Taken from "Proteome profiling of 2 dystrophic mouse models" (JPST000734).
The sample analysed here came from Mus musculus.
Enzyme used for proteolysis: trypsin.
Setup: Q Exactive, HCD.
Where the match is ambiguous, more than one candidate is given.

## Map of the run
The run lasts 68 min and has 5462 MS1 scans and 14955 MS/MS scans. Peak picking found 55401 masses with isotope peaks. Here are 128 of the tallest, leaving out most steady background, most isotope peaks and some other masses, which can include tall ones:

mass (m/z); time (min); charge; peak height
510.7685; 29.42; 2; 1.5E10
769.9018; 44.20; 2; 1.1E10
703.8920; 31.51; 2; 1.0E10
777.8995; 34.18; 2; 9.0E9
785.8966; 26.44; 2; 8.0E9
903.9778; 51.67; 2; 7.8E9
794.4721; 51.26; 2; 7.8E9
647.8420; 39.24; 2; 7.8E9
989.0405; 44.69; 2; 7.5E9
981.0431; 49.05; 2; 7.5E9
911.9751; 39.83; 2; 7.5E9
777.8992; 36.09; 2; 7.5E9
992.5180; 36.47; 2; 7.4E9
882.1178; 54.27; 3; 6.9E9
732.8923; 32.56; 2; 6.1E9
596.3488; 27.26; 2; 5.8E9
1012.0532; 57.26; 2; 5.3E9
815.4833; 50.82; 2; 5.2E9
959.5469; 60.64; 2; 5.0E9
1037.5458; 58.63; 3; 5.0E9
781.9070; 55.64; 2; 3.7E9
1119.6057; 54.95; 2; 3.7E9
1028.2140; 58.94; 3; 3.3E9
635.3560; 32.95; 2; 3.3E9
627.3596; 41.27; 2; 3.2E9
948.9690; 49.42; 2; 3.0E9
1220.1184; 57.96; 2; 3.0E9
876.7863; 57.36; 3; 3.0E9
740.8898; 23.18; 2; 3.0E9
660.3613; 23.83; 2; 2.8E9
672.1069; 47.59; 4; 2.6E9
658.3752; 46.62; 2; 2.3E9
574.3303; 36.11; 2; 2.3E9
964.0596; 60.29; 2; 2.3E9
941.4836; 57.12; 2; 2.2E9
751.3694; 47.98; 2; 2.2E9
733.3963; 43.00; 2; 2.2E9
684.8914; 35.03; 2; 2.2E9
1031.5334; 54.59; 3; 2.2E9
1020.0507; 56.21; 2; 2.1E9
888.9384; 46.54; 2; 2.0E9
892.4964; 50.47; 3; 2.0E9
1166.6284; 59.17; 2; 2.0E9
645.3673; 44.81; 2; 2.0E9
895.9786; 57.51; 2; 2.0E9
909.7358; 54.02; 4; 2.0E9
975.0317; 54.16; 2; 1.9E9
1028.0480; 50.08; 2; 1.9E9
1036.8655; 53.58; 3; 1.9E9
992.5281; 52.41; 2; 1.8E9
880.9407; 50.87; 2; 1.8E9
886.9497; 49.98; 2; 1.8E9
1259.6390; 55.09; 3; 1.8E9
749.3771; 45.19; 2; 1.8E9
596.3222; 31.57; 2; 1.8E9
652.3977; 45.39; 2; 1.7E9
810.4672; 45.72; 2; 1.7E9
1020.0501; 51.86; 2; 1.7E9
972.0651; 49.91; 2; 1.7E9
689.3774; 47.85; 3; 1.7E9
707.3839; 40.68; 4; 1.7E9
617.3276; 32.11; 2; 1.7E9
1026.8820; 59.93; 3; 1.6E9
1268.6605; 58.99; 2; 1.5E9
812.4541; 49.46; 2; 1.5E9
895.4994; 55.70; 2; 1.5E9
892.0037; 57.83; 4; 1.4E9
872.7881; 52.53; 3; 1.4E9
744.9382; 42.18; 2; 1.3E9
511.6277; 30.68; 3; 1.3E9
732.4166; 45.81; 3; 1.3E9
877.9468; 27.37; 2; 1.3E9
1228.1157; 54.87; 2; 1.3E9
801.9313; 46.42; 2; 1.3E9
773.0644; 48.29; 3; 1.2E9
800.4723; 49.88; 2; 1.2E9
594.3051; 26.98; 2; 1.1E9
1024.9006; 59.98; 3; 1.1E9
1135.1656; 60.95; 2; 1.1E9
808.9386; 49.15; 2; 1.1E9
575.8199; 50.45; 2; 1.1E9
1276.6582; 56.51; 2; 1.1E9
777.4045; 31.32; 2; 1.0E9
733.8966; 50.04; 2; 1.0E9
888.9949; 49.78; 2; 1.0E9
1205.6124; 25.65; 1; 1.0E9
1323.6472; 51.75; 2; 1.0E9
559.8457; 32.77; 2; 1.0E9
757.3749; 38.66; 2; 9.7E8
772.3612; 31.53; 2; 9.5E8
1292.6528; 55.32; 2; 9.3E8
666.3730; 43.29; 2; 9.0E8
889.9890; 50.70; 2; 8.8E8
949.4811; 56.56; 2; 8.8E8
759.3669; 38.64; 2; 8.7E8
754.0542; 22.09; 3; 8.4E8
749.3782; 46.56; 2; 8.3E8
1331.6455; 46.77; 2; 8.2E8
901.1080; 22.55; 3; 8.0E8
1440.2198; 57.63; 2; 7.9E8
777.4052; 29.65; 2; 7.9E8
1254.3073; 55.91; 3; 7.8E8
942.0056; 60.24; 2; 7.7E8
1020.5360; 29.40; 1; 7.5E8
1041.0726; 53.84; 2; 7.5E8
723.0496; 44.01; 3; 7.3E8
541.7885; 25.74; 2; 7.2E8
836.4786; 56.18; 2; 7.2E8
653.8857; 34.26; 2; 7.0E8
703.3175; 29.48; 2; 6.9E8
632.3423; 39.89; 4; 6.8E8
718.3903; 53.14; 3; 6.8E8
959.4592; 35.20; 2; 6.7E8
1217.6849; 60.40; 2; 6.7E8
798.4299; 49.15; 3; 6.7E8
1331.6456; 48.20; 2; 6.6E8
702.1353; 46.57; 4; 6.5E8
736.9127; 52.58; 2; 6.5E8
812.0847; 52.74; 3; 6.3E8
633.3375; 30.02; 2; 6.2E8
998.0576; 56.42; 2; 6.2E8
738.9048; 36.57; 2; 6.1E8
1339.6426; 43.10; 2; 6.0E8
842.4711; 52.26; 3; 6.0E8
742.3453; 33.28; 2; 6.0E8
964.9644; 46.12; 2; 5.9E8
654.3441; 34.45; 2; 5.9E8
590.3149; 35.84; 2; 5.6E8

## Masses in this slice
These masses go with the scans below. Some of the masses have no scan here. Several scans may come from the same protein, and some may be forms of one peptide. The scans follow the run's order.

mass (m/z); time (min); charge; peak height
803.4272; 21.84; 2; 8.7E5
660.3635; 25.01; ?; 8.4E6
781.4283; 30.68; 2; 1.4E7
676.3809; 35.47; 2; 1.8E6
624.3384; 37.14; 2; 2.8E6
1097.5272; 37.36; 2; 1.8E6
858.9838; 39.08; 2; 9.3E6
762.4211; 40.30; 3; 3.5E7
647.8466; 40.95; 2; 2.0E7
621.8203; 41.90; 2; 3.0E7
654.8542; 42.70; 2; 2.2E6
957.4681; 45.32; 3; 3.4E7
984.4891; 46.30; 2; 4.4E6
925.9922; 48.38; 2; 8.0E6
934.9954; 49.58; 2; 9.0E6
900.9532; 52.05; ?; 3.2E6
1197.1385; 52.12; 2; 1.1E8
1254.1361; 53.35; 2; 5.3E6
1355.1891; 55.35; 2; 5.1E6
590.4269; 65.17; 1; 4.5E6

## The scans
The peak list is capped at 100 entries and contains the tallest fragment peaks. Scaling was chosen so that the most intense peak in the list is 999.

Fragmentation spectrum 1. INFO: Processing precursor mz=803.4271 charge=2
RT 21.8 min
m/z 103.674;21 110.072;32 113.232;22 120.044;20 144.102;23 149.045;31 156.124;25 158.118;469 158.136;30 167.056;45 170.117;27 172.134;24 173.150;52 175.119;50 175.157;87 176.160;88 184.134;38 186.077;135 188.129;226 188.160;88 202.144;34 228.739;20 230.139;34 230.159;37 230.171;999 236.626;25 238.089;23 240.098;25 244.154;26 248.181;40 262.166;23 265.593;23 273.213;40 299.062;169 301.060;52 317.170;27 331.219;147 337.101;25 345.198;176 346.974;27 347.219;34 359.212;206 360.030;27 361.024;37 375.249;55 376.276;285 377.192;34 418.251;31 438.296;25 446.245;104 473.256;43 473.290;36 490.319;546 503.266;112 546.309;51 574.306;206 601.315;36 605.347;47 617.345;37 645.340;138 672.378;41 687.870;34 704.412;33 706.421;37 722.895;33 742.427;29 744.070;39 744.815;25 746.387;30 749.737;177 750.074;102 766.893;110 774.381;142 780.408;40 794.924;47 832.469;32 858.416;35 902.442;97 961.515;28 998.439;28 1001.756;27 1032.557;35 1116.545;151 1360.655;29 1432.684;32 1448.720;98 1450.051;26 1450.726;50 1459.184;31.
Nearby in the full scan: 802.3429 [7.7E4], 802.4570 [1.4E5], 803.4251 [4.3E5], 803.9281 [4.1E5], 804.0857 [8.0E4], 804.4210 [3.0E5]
Shortlist: {"(tmt)-ESGAAEQVDNK(tmt)": 0.99}
Peak identities: tag ion at 230.171, a1 at 331.219, b1 at 359.212, y1 at 376.276, a2 at 418.251, b2 at 446.245, y2-17 at 473.290, y2 at 490.319, b3 at 503.266, a4 at 546.309, b4 at 574.306, y3 at 605.347, a5 at 617.345, b5 at 645.340, y4 at 704.412, a6 at 746.387, b6 at 774.381, prec-17^2+ at 794.924, y5 at 832.469, b7 at 902.442, y6 at 961.515, y7 at 1032.557, b9 at 1116.545

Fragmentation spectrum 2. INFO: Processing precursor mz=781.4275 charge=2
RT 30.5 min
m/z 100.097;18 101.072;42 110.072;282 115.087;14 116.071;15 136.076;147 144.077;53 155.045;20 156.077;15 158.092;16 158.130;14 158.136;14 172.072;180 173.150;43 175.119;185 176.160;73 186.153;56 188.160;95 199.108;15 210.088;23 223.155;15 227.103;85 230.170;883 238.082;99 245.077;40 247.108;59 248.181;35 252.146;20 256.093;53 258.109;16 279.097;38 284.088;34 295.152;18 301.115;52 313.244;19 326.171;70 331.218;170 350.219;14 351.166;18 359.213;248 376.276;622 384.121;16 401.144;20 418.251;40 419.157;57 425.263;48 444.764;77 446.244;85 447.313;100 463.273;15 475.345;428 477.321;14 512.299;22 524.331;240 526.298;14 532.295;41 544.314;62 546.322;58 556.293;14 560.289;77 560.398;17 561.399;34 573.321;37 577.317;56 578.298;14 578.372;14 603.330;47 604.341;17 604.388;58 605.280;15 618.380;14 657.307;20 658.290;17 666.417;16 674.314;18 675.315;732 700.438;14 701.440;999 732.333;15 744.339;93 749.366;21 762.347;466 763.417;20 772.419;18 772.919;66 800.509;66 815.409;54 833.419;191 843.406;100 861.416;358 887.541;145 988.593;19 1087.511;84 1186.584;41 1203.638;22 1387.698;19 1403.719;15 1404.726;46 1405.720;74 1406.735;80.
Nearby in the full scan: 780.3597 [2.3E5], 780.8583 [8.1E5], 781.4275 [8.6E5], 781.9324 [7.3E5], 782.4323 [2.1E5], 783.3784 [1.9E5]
Shortlist: {"(tmt)-ESNDSVPEVK(tmt)": 0.99}
Peak identities: int. PE-28 at 199.108, int. PE at 227.103, tag ion at 230.170, int. VPE at 326.171, a1 at 331.218, b1 at 359.213, y1 at 376.276, a2 at 418.251, b2 at 446.244, y2 at 475.345, a3 at 532.295, b3 at 560.289, y3 at 604.388, b4-18 at 657.307, b4-17 at 658.290, b4 at 675.315, y4 at 701.440, b5-18 at 744.339, b5 at 762.347, prec-18^2+ at 772.419, prec-17^2+ at 772.919, y5 at 800.509, a6 at 833.419, b6-18 at 843.406, b6 at 861.416, y6 at 887.541, b8 at 1087.511, b9 at 1186.584, y9 at 1203.638

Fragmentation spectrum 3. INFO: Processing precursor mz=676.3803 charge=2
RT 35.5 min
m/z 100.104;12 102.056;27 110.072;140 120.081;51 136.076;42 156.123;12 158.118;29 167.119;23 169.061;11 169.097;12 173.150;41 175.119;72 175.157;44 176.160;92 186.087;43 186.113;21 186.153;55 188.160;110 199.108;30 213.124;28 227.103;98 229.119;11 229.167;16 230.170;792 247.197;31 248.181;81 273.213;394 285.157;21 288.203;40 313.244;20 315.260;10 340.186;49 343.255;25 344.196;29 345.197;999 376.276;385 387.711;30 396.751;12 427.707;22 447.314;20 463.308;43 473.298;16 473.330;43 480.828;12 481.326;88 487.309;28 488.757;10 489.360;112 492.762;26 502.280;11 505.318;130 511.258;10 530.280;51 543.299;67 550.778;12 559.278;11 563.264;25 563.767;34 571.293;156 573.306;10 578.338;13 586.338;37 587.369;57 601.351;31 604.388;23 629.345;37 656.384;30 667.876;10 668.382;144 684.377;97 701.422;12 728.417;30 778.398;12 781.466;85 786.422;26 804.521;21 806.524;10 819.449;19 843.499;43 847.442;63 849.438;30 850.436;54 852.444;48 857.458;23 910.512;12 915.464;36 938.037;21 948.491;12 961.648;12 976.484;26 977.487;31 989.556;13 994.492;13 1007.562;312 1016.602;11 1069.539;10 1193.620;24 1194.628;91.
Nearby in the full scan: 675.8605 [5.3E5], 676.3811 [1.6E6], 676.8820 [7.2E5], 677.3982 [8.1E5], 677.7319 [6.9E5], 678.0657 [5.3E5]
Shortlist: {"(tmt)-DPELYEK(tmt)": 0.99}
Peak identities: imm E at 102.056, imm Y at 136.076, tag ion at 230.170, int. PEL at 340.186, b1 at 345.197, y1 at 376.276, y2-18 at 487.309, y2 at 505.318, a3 at 543.299, b3 at 571.293, a4 at 656.384, y3 at 668.382, b4 at 684.377, y4 at 781.466, a5 at 819.449, b5 at 847.442, y5 at 910.512, a6 at 948.491, b6 at 976.484, b6 isotope at 977.487, y6-18 at 989.556, y6 at 1007.562

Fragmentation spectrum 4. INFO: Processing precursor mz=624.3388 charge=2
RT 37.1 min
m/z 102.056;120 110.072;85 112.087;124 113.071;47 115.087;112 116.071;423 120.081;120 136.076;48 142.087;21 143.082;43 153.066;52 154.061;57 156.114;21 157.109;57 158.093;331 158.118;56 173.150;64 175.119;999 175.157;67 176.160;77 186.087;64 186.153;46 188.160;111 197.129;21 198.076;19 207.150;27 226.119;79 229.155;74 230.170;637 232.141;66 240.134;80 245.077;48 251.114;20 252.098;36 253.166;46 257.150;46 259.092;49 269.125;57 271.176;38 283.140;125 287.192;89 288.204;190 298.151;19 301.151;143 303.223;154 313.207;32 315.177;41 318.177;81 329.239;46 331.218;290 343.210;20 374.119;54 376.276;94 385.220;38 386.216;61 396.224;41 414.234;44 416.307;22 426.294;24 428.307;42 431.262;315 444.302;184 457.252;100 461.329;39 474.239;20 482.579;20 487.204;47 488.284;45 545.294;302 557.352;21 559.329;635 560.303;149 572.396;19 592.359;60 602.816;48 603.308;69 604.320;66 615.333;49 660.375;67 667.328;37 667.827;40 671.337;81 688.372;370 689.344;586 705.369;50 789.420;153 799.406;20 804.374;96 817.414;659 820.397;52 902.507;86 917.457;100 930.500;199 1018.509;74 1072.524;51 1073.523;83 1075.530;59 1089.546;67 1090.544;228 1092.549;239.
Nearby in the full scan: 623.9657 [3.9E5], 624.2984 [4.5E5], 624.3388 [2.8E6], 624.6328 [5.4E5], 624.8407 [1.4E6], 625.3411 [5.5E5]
Shortlist: {"(tmt)-TIDEELE(me)R": 0.90}
Peak identities: imm E at 102.056, imm R-17 at 112.087, y1-18 at 157.109, y1-17 at 158.093, y1 at 175.119, int. LE(me)-28 at 229.155, tag ion at 230.170, int. DE at 245.077, int. LE(me) at 257.150, int. EE at 259.092, y2-17 at 301.151, a1 at 303.223, y2 at 318.177, b1 at 331.218, int. DEE at 374.119, y3-17 at 414.234, a2 at 416.307, b2-18 at 426.294, y3 at 431.262, b2 at 444.302, int. IDEE at 487.204, b3 at 559.329, y4 at 560.303, prec-18^2+ at 615.333, a4 at 660.375, y5-18 at 671.337, b4 at 688.372, y5 at 689.344, a5 at 789.420, b5-18 at 799.406, y6 at 804.374, b5 at 817.414, a6 at 902.507, y7 at 917.457, b6 at 930.500

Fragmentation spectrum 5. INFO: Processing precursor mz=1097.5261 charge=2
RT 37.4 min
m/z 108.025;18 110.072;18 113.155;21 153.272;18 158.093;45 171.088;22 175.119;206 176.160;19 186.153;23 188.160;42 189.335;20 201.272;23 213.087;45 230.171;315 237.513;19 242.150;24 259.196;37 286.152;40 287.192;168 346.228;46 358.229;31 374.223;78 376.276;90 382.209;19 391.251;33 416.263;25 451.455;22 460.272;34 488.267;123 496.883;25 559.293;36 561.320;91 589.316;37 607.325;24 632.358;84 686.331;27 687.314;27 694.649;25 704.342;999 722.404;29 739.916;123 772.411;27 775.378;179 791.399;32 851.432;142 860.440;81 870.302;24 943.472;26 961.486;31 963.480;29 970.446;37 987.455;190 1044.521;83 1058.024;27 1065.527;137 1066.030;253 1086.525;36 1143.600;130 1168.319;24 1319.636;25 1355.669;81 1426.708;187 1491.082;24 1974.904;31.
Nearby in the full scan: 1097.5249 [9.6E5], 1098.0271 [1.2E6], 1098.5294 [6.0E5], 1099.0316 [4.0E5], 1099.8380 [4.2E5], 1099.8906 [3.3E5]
Shortlist: {"(tmt)-GSNTDAPDVM(ox)TGNC(cam)LLQR": 0.99}
Peak identities: y1-17 at 158.093, y1 at 175.119, int. PD at 213.087, tag ion at 230.171, int. LQ at 242.150, a1 at 259.196, y2-17 at 286.152, b1 at 287.192, a2 at 346.228, b2 at 374.223, y3 at 416.263, a3 at 460.272, b3 at 488.267, a4 at 561.320, b4 at 589.316, b5-18 at 686.331, b5-17 at 687.314, b5 at 704.342, b6 at 775.378, y7 at 860.440, y8-18 at 943.472, y8 at 961.486, b8 at 987.455, y9-64 at 1044.521, prec-64^2+ at 1065.527, prec-64^2+ isotope at 1066.030, b9 at 1086.525, y10-64 at 1143.600, y12-64 at 1355.669, y13-64 at 1426.708

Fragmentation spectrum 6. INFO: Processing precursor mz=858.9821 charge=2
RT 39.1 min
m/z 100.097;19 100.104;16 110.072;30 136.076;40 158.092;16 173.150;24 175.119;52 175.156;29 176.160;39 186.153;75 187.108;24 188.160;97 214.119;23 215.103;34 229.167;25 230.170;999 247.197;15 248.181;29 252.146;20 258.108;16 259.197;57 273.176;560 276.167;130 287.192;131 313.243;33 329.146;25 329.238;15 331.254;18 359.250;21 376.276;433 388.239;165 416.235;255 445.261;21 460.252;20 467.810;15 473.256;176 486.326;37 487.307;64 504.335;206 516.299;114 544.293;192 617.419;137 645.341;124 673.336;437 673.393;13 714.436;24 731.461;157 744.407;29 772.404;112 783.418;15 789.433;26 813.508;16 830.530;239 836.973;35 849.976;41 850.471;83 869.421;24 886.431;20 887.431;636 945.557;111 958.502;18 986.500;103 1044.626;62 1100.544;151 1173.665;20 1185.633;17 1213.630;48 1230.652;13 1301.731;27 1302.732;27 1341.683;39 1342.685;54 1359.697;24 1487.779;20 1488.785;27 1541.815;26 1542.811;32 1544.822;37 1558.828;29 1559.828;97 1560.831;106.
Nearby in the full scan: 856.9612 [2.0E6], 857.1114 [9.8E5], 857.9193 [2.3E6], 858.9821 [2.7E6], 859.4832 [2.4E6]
Shortlist: {"(tmt)-GEGAEVDVNLQK(tmt)": 0.99}
Peak identities: int. VD-28 at 187.108, int. VN at 214.119, int. VD at 215.103, tag ion at 230.170, int. EGA at 258.108, a1 at 259.197, b1 at 287.192, int. DVN at 329.146, y1-17 at 359.250, y1 at 376.276, a2 at 388.239, b2 at 416.235, a3 at 445.261, b3 at 473.256, y2-18 at 486.326, y2-17 at 487.307, y2 at 504.335, a4 at 516.299, b4 at 544.293, y3 at 617.419, a5 at 645.341, b5 at 673.336, y4-17 at 714.436, y4 at 731.461, a6 at 744.407, b6 at 772.404, y5-17 at 813.508, y5 at 830.530, prec-18^2+ at 849.976, prec-17^2+ at 850.471, b7-18 at 869.421, b7 at 887.431, y6 at 945.557, a8 at 958.502, b8 at 986.500, y7 at 1044.626, b9 at 1100.544, y8 at 1173.665, a10 at 1185.633, b10 at 1213.630, y10 at 1301.731, y10 isotope at 1302.732, b11 at 1341.683, b11 isotope at 1342.685

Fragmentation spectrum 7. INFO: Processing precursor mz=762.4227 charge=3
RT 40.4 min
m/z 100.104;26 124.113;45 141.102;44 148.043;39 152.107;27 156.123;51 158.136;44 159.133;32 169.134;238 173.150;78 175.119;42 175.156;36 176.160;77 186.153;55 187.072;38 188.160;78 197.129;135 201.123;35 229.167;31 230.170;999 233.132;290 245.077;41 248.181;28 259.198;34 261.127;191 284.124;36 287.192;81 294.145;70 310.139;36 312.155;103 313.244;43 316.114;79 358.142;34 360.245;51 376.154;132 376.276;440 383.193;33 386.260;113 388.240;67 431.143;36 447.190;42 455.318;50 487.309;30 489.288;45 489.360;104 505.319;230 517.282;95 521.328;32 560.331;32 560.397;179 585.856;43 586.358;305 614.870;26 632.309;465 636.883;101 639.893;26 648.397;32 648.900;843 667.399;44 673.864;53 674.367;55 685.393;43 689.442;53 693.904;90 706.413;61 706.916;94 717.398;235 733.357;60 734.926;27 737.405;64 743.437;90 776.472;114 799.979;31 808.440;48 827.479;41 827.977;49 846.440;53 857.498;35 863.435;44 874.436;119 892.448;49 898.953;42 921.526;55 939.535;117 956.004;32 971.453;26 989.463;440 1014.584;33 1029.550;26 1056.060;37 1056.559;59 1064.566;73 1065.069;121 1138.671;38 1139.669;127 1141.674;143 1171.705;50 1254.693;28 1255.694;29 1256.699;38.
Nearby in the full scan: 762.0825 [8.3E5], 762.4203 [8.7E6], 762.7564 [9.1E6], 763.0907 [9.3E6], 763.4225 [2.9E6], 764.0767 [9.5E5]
Shortlist: {"(tmt)-GTEDELDK(tmt)YSEALK(tmt)": 0.99}
Peak identities: tag ion at 230.170, a1 at 259.198, b1 at 287.192, a2 at 360.245, y1 at 376.276, b2 at 388.240, a3 at 489.288, y2 at 489.360, b3 at 517.282, y3 at 560.397, b4 at 632.309, y7-18^2+ at 639.893, y7^2+ at 648.900, b8^2+ at 673.864, b8^2+ isotope at 674.367, y4 at 689.442, y8^2+ at 706.413, y8^2+ isotope at 706.916, int. K(tmt)YSE at 737.405, y5 at 776.472, y10^2+ at 827.479, y10^2+ isotope at 827.977, a6 at 846.440, b11^2+ at 863.435, b6 at 874.436, b12^2+ at 898.953, y6-18 at 921.526, y6 at 939.535, b7-18 at 971.453, b7 at 989.463

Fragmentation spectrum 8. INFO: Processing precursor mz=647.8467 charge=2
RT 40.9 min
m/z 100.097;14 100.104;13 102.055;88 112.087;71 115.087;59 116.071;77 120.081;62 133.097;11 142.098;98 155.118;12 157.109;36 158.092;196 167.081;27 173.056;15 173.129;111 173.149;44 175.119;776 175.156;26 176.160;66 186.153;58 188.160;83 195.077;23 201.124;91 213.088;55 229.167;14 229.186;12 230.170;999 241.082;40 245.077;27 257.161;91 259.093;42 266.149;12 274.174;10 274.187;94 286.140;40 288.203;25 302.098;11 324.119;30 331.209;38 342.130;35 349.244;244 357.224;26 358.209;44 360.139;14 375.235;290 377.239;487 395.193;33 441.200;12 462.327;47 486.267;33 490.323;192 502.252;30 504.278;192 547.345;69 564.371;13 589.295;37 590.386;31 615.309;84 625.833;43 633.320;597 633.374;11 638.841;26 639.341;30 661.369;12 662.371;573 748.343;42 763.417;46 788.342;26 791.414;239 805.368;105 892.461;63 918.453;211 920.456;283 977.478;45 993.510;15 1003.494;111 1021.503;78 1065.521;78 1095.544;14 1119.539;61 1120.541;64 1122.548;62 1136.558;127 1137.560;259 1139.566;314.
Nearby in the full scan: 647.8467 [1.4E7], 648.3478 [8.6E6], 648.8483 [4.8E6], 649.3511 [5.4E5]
Shortlist: {"(tmt)-FLGDEETVR": 0.99}
Peak identities: imm E at 102.055, imm R-17 at 112.087, imm F at 120.081, y1-18 at 157.109, y1-17 at 158.092, int. GD at 173.056, int. TV-28 at 173.129, y1 at 175.119, int. TV at 201.124, tag ion at 230.170, int. EE-18 at 241.082, int. DE at 245.077, y2-17 at 257.161, int. EE at 259.093, y2 at 274.187, int. LGD at 286.140, int. GDE at 302.098, int. EET-18 at 342.130, a1 at 349.244, y3-18 at 357.224, y3-17 at 358.209, int. EET at 360.139, y3 at 375.235, b1 at 377.239, a2 at 462.327, y4-18 at 486.267, b2 at 490.323, y4 at 504.278, b3 at 547.345, y5-18 at 615.309, y5 at 633.320, prec-18^2+ at 638.841, prec-18^2+ isotope at 639.341, b4 at 662.371, y6 at 748.343, a5 at 763.417, y7-17 at 788.342, b5 at 791.414, y7 at 805.368, a6 at 892.461, y8 at 918.453, b6 at 920.456, a7 at 993.510, b7-18 at 1003.494, b7 at 1021.503

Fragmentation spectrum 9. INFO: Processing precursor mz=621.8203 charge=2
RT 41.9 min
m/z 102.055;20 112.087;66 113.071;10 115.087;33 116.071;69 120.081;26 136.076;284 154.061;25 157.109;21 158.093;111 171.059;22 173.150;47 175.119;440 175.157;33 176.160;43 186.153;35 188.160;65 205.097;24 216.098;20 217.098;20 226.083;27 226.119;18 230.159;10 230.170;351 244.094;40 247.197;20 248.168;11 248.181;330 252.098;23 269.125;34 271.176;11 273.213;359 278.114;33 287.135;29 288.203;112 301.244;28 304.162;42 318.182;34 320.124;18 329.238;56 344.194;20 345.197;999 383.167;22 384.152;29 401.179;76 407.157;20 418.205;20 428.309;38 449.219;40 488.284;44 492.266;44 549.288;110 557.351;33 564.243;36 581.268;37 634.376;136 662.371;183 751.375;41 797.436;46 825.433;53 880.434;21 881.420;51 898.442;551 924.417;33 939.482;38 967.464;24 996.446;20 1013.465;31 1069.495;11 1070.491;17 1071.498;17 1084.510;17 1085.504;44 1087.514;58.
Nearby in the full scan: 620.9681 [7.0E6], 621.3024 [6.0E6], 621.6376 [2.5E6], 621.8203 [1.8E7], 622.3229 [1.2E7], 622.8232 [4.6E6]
Shortlist: {"(tmt)-N(deam)FGLYNER": 0.99}
Peak identities: imm E at 102.055, imm R-17 at 112.087, imm F at 120.081, imm Y at 136.076, y1-18 at 157.109, y1-17 at 158.093, y1 at 175.119, int. FG at 205.097, int. NE-28 at 216.098, int. NE-18 at 226.083, tag ion at 230.170, int. NE at 244.094, int. YN at 278.114, y2-17 at 287.135, y2 at 304.162, int. FGL at 318.182, b1 at 345.197, y3-17 at 401.179, int. YNE at 407.157, y3 at 418.205, b2 at 492.266, b3 at 549.288, y4-17 at 564.243, y4 at 581.268, a4 at 634.376, b4 at 662.371, y6 at 751.375, a5 at 797.436, b5 at 825.433, y7-18 at 880.434, y7-17 at 881.420, y7 at 898.442, b6 at 939.482

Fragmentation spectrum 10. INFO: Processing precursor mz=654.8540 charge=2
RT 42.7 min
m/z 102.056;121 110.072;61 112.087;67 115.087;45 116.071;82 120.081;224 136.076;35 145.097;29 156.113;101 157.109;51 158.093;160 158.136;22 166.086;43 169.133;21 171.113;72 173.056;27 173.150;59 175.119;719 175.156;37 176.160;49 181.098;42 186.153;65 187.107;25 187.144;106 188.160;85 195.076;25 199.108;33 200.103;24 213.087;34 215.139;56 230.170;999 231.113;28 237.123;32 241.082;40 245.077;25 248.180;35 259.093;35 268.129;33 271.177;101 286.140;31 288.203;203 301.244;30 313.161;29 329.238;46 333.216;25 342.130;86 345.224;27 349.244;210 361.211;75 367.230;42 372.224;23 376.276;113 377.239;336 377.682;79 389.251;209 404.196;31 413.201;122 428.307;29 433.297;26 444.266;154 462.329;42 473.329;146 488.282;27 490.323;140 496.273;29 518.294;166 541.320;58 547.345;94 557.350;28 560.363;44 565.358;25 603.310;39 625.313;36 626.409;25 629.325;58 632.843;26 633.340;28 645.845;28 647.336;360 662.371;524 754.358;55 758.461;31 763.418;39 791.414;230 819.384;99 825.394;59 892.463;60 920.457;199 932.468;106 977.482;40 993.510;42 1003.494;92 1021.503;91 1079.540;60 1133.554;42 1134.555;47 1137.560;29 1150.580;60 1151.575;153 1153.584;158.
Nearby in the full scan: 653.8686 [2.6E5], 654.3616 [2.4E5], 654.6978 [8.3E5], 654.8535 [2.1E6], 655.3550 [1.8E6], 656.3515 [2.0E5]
Shortlist: no confident match

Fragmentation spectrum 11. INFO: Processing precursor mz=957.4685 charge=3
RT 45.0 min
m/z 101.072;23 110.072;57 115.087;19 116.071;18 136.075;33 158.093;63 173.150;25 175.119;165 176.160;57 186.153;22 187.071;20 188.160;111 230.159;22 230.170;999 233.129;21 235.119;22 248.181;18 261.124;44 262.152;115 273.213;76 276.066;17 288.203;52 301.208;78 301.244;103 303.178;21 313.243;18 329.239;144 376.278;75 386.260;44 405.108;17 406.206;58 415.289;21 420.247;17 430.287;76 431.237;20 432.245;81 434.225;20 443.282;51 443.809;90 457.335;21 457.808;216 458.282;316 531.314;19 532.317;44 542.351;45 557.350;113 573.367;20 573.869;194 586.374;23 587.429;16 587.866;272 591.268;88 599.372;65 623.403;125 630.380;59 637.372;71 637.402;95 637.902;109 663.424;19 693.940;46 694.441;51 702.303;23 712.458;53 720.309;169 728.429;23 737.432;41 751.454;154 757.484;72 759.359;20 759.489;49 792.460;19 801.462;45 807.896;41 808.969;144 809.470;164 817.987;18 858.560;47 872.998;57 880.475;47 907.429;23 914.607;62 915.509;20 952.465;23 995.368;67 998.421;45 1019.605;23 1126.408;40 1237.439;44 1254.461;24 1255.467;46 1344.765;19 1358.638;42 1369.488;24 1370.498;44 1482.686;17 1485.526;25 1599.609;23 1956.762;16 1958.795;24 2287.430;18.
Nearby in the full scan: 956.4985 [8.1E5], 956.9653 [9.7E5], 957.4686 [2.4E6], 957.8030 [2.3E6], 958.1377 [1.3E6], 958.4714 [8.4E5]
Shortlist: {"(tmt)-VEVK(tmt)PYVLDDQMC(cam)DEC(cam)QGAR": 0.99}
Peak identities: imm Q at 101.072, imm Y at 136.075, y1-17 at 158.093, y1 at 175.119, tag ion at 230.170, a1 at 301.244, y3 at 303.178, b1 at 329.239, int. C(cam)DE at 405.108, a2 at 430.287, y4 at 431.237, b4^2+ at 457.808, b2 at 458.282, b3 at 557.350, int. EVK(tmt) at 586.374, b6^2+ at 587.866, y5 at 591.268, b7^2+ at 637.402, b7^2+ isotope at 637.902, b8^2+ at 693.940, b8^2+ isotope at 694.441, y6-18 at 702.303, y6 at 720.309, b9^2+ at 751.454, b10^2+ at 808.969, b10^2+ isotope at 809.470, b11^2+ at 872.998, b4 at 914.607, y8 at 995.368, y9 at 1126.408, y10-17 at 1237.439, y10 at 1254.461, y11 at 1369.488

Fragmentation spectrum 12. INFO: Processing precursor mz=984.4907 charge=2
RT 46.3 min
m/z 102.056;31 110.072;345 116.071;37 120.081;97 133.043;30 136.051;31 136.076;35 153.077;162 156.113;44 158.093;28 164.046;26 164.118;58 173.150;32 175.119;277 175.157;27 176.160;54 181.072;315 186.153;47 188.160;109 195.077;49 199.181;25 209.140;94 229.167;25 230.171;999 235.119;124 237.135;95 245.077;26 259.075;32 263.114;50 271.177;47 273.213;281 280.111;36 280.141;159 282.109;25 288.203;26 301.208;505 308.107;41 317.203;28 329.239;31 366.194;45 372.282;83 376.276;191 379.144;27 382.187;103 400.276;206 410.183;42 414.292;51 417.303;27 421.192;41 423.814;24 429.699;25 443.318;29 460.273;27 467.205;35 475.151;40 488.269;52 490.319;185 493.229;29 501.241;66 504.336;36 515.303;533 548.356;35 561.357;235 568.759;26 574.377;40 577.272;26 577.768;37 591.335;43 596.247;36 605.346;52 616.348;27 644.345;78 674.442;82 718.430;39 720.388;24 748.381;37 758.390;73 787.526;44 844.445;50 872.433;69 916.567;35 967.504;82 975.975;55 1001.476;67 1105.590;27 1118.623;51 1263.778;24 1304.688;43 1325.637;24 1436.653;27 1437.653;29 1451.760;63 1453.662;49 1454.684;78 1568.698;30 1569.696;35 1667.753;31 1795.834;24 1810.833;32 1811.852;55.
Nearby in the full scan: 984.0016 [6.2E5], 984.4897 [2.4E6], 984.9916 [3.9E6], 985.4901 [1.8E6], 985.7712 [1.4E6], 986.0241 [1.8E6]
Shortlist: {"(tmt)-AVDENNESTAC(cam)FLIR": 0.99}
Peak identities: imm E at 102.056, imm F at 120.081, imm C(cam) at 133.043, y1-17 at 158.093, y1 at 175.119, tag ion at 230.171, y2-17 at 271.177, a1 at 273.213, y2 at 288.203, b1 at 301.208, a2 at 372.282, int. AC(cam)F at 379.144, b2 at 400.276, int. C(cam)FL at 421.192, b3 at 515.303, y4 at 548.356, a4 at 616.348, b4 at 644.345, b5 at 758.390, b6 at 872.433, y8 at 967.504, prec-17^2+ at 975.975, b7 at 1001.476, y12-17 at 1436.653, y12-17 isotope at 1437.653, y13 at 1568.698, y13 isotope at 1569.696

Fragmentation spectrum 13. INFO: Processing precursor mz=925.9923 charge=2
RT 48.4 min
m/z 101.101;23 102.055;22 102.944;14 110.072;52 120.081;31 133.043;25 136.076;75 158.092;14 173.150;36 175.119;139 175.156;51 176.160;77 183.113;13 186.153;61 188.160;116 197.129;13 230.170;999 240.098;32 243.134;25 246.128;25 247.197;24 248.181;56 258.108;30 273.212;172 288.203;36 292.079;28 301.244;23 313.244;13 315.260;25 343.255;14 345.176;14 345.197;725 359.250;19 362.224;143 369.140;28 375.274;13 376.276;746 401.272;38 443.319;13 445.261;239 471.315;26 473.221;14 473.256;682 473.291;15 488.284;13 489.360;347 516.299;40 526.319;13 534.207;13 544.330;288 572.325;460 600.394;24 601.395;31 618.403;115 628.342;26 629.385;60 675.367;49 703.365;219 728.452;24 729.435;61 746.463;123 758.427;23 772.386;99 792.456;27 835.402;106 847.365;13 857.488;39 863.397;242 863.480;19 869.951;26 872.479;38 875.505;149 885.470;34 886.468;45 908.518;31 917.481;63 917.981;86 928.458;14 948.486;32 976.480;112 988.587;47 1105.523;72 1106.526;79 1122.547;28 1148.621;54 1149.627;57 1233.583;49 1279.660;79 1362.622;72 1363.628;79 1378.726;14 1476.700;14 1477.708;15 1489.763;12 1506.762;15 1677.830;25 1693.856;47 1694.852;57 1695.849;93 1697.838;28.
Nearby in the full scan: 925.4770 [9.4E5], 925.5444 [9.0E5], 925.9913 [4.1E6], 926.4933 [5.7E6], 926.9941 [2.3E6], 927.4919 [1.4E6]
Shortlist: {"(tmt)-DQVMC(cam)IEQEIK(tmt)": 0.99}
Peak identities: imm E at 102.055, imm C(cam) at 133.043, tag ion at 230.170, int. EQ-18 at 240.098, int. IE at 243.134, int. EQ at 258.108, int. MC(cam) at 292.079, b1 at 345.197, y1-17 at 359.250, y1 at 376.276, a2 at 445.261, b2 at 473.256, y2 at 489.360, int. MC(cam)IE at 534.207, a3 at 544.330, b3 at 572.325, y3-18 at 600.394, y3 at 618.403, a4 at 675.367, b4 at 703.365, y4-18 at 728.452, y4-17 at 729.435, y4 at 746.463, a5 at 835.402, y5-18 at 857.488, b5 at 863.397, y5 at 875.505, prec-17^2+ at 917.481, prec-17^2+ isotope at 917.981, a6 at 948.486, b6 at 976.480, y6 at 988.587, b7 at 1105.523, b7 isotope at 1106.526, y7 at 1148.621, y7 isotope at 1149.627, b8 at 1233.583, y8 at 1279.660, b9 at 1362.622, b9 isotope at 1363.628, y9 at 1378.726, y10-17 at 1489.763

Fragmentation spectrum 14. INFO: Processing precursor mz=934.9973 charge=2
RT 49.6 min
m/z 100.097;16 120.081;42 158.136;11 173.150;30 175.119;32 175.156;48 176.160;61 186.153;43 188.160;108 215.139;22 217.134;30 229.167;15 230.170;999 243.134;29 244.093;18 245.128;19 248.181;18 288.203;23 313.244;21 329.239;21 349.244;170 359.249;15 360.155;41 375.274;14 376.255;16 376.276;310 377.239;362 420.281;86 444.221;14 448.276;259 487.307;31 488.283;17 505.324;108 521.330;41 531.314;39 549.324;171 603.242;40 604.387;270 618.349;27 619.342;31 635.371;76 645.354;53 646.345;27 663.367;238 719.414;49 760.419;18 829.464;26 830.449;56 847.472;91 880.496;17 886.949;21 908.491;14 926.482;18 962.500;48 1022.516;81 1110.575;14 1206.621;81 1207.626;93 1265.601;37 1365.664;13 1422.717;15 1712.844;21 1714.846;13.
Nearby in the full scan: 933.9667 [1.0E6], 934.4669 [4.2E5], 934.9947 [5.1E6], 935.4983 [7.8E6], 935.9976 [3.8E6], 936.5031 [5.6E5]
Shortlist: {"(tmt)-FATNPFDQDVEK(tmt)": 0.99}
Peak identities: imm F at 120.081, int. PF-28 at 217.134, tag ion at 230.170, int. DQ at 244.093, int. PF at 245.128, a1 at 349.244, y1-17 at 359.249, int. PFD at 360.155, y1 at 376.276, b1 at 377.239, a2 at 420.281, b2 at 448.276, y2-18 at 487.307, y2 at 505.324, a3 at 521.330, b3-18 at 531.314, b3 at 549.324, int. PFDQD at 603.242, y3 at 604.387, a4 at 635.371, b4-18 at 645.354, b4-17 at 646.345, b4 at 663.367, y4 at 719.414, b5 at 760.419, y5-18 at 829.464, y5-17 at 830.449, y5 at 847.472, prec-17^2+ at 926.482, y6 at 962.500, b7 at 1022.516, y8 at 1206.621, y8 isotope at 1207.626, b9 at 1265.601

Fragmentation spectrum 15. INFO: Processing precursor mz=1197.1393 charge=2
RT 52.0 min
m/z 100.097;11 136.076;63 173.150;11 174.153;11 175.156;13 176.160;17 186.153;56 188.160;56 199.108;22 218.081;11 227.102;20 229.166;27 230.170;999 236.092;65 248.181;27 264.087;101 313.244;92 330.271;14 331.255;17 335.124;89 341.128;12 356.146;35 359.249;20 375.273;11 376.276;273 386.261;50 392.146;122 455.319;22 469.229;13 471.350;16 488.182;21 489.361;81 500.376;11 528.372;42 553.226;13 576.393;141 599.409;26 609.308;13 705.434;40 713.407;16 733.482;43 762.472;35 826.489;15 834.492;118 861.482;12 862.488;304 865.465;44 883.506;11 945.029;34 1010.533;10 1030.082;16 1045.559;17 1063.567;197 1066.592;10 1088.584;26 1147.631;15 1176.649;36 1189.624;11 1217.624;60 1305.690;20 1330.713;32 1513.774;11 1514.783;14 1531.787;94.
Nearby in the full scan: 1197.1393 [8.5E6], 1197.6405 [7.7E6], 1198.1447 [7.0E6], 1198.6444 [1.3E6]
Shortlist: {"(tmt)-YAGLK(succ)PEELPTC(cam)ESLK(tmt)": 0.90}
Peak identities: imm Y at 136.076, tag ion at 230.170, int. PEE at 356.146, y1-17 at 359.249, y1 at 376.276, int. PEEL at 469.229, y2-18 at 471.350, int. PTC(cam)E at 488.182, y2 at 489.361, y3 at 576.393, y4 at 705.434, a5 at 834.492, b5 at 862.488, y5 at 865.465, y7-18 at 1045.559, y7 at 1063.567, b7 at 1088.584, y8 at 1176.649, a8 at 1189.624, b8 at 1217.624, y9 at 1305.690, b9 at 1330.713, y11-18 at 1513.774, y11-18 isotope at 1514.783, y11 at 1531.787

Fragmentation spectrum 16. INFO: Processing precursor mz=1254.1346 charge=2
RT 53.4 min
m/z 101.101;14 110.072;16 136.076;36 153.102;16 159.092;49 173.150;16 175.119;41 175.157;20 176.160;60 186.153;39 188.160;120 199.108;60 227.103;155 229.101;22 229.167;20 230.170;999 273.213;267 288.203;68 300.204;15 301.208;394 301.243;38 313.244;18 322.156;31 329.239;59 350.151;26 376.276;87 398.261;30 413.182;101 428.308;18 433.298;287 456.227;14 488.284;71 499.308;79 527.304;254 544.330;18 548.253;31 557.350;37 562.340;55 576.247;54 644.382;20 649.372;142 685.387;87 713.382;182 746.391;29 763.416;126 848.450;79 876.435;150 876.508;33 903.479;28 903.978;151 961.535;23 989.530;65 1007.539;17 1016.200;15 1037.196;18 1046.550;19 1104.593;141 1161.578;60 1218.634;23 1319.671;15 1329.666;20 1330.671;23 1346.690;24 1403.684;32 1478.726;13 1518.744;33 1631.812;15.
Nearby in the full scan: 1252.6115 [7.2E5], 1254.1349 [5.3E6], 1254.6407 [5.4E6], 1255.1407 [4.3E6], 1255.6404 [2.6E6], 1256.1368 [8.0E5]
Shortlist: {"(tmt)-APEWYIGDQNPMLNSEGK(tmt)": 0.99}
Peak identities: imm Y at 136.076, imm W at 159.092, int. PE-28 at 199.108, int. PE at 227.103, int. PM at 229.101, tag ion at 230.170, a1 at 273.213, b1 at 301.208, int. WY-28 at 322.156, int. WY at 350.151, y1 at 376.276, b2 at 398.261, int. PEW at 413.182, y2 at 433.298, int. NPML at 456.227, a3 at 499.308, b3 at 527.304, y3-18 at 544.330, y3 at 562.340, int. PEWY at 576.247, y4 at 649.372, a4 at 685.387, b4 at 713.382, y5-17 at 746.391, y5 at 763.416, a6 at 961.535, b6 at 989.530, y7 at 1007.539, b7 at 1046.550, y8 at 1104.593, b8 at 1161.578, y9 at 1218.634, y10-17 at 1329.666, y10-17 isotope at 1330.671, y10 at 1346.690, b10 at 1403.684, y12 at 1518.744

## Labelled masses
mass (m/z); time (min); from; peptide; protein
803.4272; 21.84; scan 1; (tmt)-ESGAAEQVDNK(tmt); Ankfy1
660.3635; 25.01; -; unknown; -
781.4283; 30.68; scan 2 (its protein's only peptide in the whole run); (tmt)-ESNDSVPEVK(tmt); Hsdl2 (rests on one peptide)
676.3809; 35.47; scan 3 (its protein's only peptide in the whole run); (tmt)-DPELYEK(tmt); Scaf8 (rests on one peptide)
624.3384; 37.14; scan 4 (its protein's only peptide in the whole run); (tmt)-TIDEELE(me)R; Tmx2 (rests on one peptide)
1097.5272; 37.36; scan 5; (tmt)-GSNTDAPDVM(ox)TGNC(cam)LLQR; Ankfy1
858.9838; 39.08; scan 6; (tmt)-GEGAEVDVNLQK(tmt); Ahnak
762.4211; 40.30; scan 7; (tmt)-GTEDELDK(tmt)YSEALK(tmt); Tpm1 (or a close relative)
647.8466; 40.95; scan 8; (tmt)-FLGDEETVR; Pgam2 (or a close relative)
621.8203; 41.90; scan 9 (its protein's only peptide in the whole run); (tmt)-N(deam)FGLYNER; Got1 (rests on one peptide)
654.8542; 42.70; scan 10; unknown; -
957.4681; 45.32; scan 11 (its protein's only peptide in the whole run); (tmt)-VEVK(tmt)PYVLDDQMC(cam)DEC(cam)QGAR; Cpeb2 (rests on one peptide)
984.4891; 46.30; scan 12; (tmt)-AVDENNESTAC(cam)FLIR; Ankfy1
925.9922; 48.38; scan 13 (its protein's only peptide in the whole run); (tmt)-DQVMC(cam)IEQEIK(tmt); Stat1 (rests on one peptide)
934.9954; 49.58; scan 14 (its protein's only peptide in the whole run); (tmt)-FATNPFDQDVEK(tmt); Stam (rests on one peptide)
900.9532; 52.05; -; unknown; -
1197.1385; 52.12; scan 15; (tmt)-YAGLK(succ)PEELPTC(cam)ESLK(tmt); Pgam2
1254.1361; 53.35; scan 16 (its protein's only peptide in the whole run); (tmt)-APEWYIGDQNPMLNSEGK(tmt); Selenop (rests on one peptide)
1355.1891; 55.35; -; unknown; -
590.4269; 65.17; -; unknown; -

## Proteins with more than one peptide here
- Scans 1, 5 and 12: 3 peptides of Rabankyrin-5 (Ankfy1, Q810B6). These scans cover residues 447-464, 732-746 and 860-870 of its 1169 residues.
- Scans 8 and 15: 2 peptides of Phosphoglycerate mutase 2 (Pgam2, O70250). These scans cover residues 142-157 and 232-240 of its 253 residues. 1 of the peptides could also come from a close relative.